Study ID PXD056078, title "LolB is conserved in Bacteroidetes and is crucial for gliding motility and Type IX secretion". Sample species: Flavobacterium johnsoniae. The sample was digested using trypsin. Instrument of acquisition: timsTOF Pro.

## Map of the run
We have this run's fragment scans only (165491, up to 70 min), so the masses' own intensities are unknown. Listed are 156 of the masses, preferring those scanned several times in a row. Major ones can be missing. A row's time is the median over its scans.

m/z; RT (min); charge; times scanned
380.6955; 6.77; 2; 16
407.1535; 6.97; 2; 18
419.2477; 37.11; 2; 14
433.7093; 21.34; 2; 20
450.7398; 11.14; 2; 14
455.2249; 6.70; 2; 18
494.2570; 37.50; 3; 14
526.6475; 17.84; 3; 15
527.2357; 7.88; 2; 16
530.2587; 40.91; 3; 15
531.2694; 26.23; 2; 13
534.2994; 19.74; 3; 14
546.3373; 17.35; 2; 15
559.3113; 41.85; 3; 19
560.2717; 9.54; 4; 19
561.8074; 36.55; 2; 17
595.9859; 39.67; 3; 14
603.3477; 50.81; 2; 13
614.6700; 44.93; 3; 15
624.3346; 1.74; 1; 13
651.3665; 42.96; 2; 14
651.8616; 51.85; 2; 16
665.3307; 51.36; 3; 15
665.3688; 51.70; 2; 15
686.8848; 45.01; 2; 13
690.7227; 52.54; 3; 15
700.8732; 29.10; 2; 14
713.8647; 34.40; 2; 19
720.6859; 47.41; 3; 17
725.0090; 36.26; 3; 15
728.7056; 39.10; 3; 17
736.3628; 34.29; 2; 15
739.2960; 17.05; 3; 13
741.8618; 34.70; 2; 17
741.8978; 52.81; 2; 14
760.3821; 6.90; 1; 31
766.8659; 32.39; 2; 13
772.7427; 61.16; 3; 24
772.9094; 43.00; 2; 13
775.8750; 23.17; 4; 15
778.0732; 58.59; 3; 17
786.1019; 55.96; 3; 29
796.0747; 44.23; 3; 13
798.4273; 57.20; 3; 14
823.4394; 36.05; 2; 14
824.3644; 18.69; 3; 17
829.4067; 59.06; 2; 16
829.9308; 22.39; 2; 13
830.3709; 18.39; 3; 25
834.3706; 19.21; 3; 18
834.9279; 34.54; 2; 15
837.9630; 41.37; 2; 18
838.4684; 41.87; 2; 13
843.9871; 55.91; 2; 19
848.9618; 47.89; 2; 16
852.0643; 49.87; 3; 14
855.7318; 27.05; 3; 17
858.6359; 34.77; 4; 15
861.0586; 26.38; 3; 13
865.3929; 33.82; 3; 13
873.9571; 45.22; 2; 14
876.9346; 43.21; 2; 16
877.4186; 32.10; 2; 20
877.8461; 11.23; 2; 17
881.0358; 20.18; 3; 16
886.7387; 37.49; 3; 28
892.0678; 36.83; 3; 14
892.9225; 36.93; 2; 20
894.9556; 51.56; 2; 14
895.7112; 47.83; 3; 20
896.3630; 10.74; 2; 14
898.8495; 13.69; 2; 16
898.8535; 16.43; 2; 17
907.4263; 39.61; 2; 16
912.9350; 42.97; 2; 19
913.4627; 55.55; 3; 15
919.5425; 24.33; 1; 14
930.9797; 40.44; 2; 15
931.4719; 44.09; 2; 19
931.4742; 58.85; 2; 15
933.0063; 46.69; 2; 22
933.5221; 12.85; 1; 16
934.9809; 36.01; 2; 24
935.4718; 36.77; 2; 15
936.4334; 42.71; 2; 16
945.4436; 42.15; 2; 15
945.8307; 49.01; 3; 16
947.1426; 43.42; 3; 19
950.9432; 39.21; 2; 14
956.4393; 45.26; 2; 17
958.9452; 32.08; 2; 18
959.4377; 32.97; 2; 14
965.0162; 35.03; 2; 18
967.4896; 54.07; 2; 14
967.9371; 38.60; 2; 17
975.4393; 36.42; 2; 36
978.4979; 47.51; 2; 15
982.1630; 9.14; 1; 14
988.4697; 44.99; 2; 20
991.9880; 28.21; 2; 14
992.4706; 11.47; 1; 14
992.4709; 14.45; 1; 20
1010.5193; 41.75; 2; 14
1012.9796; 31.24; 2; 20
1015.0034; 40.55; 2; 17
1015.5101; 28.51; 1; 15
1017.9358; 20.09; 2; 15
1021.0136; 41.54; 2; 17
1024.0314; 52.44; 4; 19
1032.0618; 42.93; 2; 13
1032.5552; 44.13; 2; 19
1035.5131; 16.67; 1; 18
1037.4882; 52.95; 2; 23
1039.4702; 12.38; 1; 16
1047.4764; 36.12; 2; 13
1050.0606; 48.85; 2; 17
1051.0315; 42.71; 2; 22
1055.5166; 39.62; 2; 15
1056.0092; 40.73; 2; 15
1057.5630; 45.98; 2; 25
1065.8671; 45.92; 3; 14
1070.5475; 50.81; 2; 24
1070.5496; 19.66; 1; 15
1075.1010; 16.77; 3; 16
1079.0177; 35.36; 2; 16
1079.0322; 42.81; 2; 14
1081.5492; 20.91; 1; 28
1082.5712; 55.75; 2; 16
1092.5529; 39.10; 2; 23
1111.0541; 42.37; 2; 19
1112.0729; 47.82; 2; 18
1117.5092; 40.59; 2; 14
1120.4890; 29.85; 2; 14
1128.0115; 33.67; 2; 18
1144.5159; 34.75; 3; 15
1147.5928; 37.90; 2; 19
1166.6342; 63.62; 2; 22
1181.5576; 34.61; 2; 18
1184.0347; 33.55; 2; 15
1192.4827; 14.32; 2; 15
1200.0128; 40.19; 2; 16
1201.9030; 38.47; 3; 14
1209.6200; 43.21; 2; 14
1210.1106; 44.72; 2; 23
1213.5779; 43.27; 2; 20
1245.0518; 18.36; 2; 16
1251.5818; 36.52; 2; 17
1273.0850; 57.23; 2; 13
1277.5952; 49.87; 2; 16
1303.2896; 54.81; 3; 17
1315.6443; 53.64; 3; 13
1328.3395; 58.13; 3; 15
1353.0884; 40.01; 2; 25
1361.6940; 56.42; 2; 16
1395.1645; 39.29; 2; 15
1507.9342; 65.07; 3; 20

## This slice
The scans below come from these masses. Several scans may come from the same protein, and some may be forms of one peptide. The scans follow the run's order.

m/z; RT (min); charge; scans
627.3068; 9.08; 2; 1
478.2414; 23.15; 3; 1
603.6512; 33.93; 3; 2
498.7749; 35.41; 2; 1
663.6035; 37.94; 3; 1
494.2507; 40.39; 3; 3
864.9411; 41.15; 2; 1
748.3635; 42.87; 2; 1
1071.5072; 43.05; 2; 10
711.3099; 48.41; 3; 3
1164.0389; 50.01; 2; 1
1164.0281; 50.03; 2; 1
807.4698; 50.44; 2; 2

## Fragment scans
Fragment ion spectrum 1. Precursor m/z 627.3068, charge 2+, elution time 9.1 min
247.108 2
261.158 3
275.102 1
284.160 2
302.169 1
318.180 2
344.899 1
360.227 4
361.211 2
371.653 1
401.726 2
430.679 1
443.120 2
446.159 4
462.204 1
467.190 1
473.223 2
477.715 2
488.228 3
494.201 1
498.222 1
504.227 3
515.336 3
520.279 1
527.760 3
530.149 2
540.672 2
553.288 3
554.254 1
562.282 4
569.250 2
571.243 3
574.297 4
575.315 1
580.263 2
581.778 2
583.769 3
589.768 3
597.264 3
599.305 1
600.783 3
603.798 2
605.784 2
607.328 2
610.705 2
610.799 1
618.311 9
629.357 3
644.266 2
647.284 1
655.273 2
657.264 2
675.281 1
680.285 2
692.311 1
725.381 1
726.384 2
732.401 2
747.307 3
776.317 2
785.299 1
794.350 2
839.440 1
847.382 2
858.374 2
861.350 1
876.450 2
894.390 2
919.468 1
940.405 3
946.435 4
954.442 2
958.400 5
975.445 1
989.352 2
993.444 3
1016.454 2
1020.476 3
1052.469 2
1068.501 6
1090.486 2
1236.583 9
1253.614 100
Ion assignments:
261.158 → y2
360.227 → y3
488.228 → b9-H2O^2
554.254 → b10^2
618.311 → precursor-H2O^2
675.281 → b6-NH3
692.311 → b6
725.381 → y6
776.317 → b7-NH3
839.440 → y7
894.390 → b8
954.442 → y8
975.445 → b9-H2O
993.444 → b9
1068.501 → y9
1090.486 → b10-NH3
1253.614 → precursor
Peptide candidates:
- GKNDNYTTVNK	0.99

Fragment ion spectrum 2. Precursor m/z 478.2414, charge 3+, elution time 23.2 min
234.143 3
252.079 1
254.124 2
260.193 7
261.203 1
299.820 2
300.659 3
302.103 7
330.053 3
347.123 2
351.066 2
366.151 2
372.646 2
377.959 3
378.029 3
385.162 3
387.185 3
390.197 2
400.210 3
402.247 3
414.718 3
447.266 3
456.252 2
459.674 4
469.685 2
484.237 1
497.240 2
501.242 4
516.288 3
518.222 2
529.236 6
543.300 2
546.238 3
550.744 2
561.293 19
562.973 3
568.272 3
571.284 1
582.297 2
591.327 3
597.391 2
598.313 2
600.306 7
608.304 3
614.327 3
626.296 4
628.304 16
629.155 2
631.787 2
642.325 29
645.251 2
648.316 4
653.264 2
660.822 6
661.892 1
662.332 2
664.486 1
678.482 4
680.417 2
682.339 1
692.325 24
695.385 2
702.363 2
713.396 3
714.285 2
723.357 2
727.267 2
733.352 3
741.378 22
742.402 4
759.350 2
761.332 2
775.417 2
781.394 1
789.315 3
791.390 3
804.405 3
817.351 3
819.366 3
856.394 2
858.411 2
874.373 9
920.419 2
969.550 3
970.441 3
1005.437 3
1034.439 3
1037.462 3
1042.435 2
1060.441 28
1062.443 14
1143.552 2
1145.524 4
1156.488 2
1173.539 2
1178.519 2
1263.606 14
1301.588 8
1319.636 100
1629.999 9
Ion assignments:
260.193 → y2
561.293 → y5
614.327 → a6
642.325 → b6
692.325 → y6
713.396 → a7
741.378 → b7
791.390 → y7
970.441 → b9-NH3
1145.524 → a11
1156.488 → b11-NH3
1173.539 → b11
1319.636 → y12
Peptide candidates:
- LGGREEVMDADIK	0.90

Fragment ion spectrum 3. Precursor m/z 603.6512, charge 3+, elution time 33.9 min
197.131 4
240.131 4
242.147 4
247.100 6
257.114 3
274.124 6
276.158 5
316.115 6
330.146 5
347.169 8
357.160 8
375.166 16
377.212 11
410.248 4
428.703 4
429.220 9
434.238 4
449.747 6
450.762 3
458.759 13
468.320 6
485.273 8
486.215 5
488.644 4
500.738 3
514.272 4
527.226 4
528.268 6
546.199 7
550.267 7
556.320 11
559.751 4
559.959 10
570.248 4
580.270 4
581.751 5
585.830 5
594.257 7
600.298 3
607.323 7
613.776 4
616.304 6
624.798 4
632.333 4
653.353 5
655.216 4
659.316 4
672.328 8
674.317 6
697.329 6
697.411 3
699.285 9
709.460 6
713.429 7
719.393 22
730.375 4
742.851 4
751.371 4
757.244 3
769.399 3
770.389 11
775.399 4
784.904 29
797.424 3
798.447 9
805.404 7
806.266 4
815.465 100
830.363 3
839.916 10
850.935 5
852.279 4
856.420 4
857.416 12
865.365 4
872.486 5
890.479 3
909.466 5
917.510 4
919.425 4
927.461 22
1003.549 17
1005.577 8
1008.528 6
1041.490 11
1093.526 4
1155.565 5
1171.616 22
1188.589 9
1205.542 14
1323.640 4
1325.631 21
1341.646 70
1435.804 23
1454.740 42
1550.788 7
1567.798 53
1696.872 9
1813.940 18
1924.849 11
Ion assignments:
242.147 → b2
316.115 → GEE internal
468.320 → b4
632.333 → y5
751.371 → y6-H2O
769.399 → y6
775.399 → y14-H2O^2
839.916 → y15-NH3^2
856.420 → y7
909.466 → y8-H2O
927.461 → y8
1008.528 → y9-H2O
1155.565 → y10
1323.640 → y12-H2O
1341.646 → y12
1454.740 → y13
1550.788 → y14-NH3
1567.798 → y14
Peptide candidates:
- IQLLGEEVASHNEITR	0.99

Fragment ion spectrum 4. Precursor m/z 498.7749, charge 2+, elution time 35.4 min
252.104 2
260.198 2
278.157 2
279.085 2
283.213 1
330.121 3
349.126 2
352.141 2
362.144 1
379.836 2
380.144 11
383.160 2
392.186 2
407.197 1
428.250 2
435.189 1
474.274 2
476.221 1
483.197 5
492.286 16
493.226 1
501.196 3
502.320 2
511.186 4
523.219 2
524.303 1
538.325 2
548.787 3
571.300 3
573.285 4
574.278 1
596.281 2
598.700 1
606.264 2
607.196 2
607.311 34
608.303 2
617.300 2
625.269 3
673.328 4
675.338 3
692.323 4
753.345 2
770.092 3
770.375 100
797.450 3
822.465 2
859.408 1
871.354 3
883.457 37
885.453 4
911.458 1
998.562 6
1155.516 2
Ion assignments:
260.198 → y2
380.144 → YDT internal
474.274 → y4-H2O
492.286 → y4
493.226 → LYDT internal
511.186 → YDTM internal
607.311 → y5
753.345 → y6-NH3
770.375 → y6
883.457 → y7
Peptide candidates:
- LLYDTMIK	0.99

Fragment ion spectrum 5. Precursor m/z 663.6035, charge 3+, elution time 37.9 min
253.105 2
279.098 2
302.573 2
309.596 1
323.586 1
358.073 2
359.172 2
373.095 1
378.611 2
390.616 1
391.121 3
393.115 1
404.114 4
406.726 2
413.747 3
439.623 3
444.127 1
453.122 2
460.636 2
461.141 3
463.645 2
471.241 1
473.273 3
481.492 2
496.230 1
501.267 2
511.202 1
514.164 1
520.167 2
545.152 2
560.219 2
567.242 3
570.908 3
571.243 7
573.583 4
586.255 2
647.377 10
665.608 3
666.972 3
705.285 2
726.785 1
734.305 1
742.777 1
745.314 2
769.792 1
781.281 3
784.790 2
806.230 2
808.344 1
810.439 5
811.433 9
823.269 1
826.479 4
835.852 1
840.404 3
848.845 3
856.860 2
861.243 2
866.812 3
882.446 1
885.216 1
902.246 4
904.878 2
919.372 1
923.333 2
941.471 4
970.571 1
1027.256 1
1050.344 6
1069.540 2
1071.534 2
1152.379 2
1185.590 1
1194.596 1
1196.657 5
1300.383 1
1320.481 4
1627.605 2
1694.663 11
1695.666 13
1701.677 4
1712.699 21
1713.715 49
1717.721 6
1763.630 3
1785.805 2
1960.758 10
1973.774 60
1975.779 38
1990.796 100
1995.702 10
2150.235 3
Ion assignments: nothing assigned
Peptide candidates: none found

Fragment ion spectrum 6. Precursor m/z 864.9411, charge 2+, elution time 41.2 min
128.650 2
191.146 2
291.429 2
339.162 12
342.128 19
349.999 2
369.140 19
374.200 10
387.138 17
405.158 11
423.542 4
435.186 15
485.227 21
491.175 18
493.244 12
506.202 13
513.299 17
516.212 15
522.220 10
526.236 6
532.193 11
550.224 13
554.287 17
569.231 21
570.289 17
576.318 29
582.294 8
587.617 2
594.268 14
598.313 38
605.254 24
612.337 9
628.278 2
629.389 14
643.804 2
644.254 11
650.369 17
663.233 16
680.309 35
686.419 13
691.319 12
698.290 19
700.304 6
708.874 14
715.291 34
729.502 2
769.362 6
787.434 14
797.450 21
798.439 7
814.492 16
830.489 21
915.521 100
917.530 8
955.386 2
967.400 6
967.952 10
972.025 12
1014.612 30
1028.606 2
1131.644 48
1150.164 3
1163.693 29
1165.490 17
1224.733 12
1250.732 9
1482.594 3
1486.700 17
Ion assignments:
405.158 → b4
513.299 → y5-NH3
550.224 → b5-H2O
629.389 → y6
686.419 → y7
715.291 → b6
797.450 → y8-NH3
798.439 → y15-H2O^2
814.492 → y8
915.521 → y9
1014.612 → y10
Peptide candidates:
- DTSTYFVTQGVINGVK	0.90

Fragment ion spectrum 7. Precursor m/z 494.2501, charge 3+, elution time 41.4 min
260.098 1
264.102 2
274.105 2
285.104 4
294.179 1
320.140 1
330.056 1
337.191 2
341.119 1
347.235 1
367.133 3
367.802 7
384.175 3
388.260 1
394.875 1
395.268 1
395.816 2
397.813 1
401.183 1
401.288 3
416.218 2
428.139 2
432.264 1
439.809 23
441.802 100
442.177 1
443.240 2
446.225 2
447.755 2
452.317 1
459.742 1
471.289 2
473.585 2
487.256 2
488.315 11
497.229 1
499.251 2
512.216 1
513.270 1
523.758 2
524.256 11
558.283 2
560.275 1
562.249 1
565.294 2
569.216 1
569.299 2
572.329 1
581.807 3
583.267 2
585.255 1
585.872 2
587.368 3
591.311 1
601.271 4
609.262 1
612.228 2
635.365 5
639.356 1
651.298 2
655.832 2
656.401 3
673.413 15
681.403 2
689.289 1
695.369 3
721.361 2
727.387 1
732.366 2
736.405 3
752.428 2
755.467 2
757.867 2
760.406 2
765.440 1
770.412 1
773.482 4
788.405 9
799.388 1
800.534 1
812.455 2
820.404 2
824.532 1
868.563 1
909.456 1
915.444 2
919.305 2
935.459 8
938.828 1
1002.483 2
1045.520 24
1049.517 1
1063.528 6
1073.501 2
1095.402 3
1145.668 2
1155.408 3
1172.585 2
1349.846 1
Ion assignments:
337.191 → y5^2
401.183 → b4-NH3
523.758 → y8-NH3^2
572.329 → y4
581.807 → y9^2
788.405 → y6
935.459 → y7
1045.520 → y8-H2O
1063.528 → y8
Peptide candidates:
- NGFVQFDTHIFR	0.99

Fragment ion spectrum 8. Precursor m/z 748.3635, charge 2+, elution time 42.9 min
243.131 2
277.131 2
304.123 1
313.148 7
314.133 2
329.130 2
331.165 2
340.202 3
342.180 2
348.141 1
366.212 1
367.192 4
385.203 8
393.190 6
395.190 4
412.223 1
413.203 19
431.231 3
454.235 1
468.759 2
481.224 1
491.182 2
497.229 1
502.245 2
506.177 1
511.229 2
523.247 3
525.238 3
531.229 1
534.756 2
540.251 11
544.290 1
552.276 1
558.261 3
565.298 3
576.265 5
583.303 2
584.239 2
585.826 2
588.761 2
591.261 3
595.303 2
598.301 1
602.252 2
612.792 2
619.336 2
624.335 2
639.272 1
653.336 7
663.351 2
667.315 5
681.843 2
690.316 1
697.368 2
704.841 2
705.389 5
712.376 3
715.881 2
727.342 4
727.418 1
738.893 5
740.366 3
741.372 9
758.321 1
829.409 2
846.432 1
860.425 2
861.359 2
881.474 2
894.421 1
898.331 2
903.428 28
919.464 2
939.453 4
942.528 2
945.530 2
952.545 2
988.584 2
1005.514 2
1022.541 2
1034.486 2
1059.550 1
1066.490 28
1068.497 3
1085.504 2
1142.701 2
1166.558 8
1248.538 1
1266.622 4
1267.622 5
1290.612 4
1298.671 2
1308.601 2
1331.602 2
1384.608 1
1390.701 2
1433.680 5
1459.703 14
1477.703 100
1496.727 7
Ion assignments:
313.148 → b3-H2O
314.133 → b3-NH3
331.165 → b3
412.223 → b4-H2O
413.203 → b4-NH3
525.238 → y8-NH3^2
540.251 → y4
576.265 → b5-NH3
653.336 → y5
740.366 → y6
903.428 → y7
939.453 → b8-NH3
1066.490 → y8
1266.622 → y10
1267.622 → y10 iso1
1331.602 → b11-H2O
Peptide candidates:
- QTTVYYSIFMDK	0.99

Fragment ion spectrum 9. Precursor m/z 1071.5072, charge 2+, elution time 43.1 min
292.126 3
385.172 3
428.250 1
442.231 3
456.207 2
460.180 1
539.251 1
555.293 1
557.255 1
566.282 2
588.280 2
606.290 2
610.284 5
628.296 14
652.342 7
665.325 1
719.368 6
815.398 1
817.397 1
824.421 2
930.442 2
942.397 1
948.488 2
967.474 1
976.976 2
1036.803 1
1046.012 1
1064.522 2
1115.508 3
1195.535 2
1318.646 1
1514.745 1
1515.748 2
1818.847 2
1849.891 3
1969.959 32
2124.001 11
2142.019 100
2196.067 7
Ion assignments:
385.172 → PTAD internal
442.231 → b5
456.207 → PTADA internal
539.251 → b6-H2O
555.293 → y4
557.255 → b6
610.284 → b7-H2O
628.296 → b7
652.342 → y5
815.398 → y6
824.421 → b9
930.442 → y7
976.976 → y18-NH3^2
1318.646 → y11
1514.745 → y13
1515.748 → y13 iso1
1969.959 → y18
Peptide candidates:
- ATPTADAPVTSTVDYPFFNK	0.90

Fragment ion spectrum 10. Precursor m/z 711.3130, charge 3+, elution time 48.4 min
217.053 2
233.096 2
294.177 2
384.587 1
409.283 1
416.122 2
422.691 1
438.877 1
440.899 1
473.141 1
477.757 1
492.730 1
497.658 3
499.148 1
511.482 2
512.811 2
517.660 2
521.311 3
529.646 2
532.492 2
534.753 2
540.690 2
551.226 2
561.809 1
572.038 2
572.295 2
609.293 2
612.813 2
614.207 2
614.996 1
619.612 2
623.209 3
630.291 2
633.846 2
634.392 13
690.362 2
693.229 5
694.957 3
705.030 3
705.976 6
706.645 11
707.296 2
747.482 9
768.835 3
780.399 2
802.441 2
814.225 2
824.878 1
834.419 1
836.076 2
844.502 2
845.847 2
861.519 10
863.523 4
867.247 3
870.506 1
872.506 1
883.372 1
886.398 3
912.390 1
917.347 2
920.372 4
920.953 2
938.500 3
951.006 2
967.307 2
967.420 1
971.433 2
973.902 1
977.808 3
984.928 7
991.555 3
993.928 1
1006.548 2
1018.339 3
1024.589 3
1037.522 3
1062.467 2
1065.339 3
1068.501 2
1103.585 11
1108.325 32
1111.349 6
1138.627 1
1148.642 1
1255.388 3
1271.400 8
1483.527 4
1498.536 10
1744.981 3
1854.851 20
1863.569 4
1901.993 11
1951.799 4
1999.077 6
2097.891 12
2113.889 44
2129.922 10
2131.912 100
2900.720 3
Ion assignments: nothing assigned
Peptide candidates: not identified

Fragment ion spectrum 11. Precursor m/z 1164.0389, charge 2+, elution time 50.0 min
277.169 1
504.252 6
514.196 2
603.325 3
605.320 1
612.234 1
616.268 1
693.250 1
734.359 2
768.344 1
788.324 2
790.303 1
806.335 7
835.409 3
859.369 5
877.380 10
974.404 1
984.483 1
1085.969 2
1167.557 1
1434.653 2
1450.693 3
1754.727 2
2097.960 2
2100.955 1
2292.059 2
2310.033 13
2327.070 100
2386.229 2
Ion assignments:
504.252 → y4
603.325 → y5
693.250 → b7
734.359 → y6
788.324 → b8-H2O
806.335 → b8
835.409 → y7
859.369 → b9-H2O
877.380 → b9
1450.693 → y12
2097.960 → y18
Peptide candidates:
- SAASSEC[Carbamidomethyl]LAPANWFTMVNNTR	0.90

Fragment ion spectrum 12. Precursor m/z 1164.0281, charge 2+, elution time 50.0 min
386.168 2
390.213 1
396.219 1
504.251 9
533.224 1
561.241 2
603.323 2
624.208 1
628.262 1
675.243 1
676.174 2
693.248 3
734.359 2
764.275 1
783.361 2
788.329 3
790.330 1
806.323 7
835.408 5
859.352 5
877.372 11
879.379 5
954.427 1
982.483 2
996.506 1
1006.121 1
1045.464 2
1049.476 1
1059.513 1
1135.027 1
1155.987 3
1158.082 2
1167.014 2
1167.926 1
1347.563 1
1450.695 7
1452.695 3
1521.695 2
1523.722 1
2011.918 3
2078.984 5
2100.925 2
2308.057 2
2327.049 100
Same precursor as scan 11 and at about the same time. Shared peaks include that scan's b7, b8, b9, y4, y5, y6, y7 and y12.
Ion assignments:
386.168 → b5-H2O
390.213 → y3
504.251 → y4
533.224 → b6
603.323 → y5
675.243 → b7-H2O
693.248 → b7
734.359 → y6
788.329 → b8-H2O
806.323 → b8
835.408 → y7
859.352 → b9-H2O
877.372 → b9
982.483 → y8
1045.464 → b11
1049.476 → y18^2
1450.695 → y12
2327.049 → precursor
Peptide candidates:
- SAASSEC[Carbamidomethyl]LAPANWFTMVNNTR	0.99

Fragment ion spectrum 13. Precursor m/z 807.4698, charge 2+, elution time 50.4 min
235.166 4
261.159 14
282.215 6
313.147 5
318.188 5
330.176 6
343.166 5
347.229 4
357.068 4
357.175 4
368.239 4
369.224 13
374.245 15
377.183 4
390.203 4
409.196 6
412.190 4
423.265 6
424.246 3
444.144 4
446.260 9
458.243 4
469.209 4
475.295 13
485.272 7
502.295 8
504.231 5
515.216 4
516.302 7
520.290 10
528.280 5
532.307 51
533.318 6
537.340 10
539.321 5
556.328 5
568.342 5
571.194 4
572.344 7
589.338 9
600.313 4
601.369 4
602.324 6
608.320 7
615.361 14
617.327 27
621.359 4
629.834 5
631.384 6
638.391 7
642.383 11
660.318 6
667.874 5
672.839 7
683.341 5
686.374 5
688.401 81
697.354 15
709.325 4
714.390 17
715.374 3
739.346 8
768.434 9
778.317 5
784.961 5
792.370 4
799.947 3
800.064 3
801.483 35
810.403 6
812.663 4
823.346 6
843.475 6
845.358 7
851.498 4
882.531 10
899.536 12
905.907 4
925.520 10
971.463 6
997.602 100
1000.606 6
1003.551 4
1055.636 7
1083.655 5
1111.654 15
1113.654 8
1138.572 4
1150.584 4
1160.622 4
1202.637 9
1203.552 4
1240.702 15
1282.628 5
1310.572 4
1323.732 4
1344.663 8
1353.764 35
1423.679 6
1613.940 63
Ion assignments:
261.159 → b2
347.229 → y3
357.175 → LEN internal
374.245 → b3
390.203 → FLE internal
475.295 → y5
485.272 → b4-H2O
532.307 → y6
556.328 → y12^2
589.338 → a5
600.313 → b5-NH3
617.327 → b5
631.384 → y7
688.401 → y8
697.354 → b6-NH3
714.390 → b6
801.483 → y9
882.531 → y10-H2O
997.602 → y11
1111.654 → y12
1240.702 → y13
1353.764 → y14
Peptide candidates:
- LFLENPVLGVGAGLSK	0.99

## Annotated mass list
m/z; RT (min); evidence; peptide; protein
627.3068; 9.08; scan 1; GKNDNYTTVNK; Hypothetical lipoprotein (A5FHK1)
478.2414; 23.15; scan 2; LGGREEVMDADIK; O-antigen ligase-related domain-containing protein (A5FN97)
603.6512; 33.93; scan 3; IQLLGEEVASHNEITR; O-antigen ligase-related domain-containing protein (A5FN97)
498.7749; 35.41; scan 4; LLYDTMIK; Hypothetical lipoprotein (A5FHK1)
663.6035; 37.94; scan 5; unknown; -
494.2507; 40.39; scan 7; NGFVQFDTHIFR; Spermine/spermidine N-acetyltransferase (A5FEQ7)
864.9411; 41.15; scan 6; DTSTYFVTQGVINGVK; Hypothetical lipoprotein (A5FHK1)
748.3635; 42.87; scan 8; QTTVYYSIFMDK; Hypothetical lipoprotein (A5FHK1)
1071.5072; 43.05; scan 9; ATPTADAPVTSTVDYPFFNK; Hypothetical lipoprotein (A5FHK1)
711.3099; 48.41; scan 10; unknown; -
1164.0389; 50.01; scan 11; SAASSEC[Carbamidomethyl]LAPANWFTMVNNTR; Hypothetical lipoprotein (A5FHK1)
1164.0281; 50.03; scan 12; SAASSEC[Carbamidomethyl]LAPANWFTMVNNTR; Hypothetical lipoprotein (A5FHK1)
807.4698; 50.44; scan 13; LFLENPVLGVGAGLSK; O-antigen ligase-related domain-containing protein (A5FN97)

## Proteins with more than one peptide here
- Scans 1, 4, 6, 8, 9, 11 and 12: 6 peptides of Hypothetical lipoprotein (Fjoh_2290, A5FHK1). These scans cover residues 25-56, 148-167, 203-218 and 257-276 of its 484 residues.
- Scans 2, 3 and 13: 3 peptides of O-antigen ligase-related domain-containing protein (Fjoh_0291, A5FN97). These scans cover residues 324-352 and 356-371 of its 449 residues.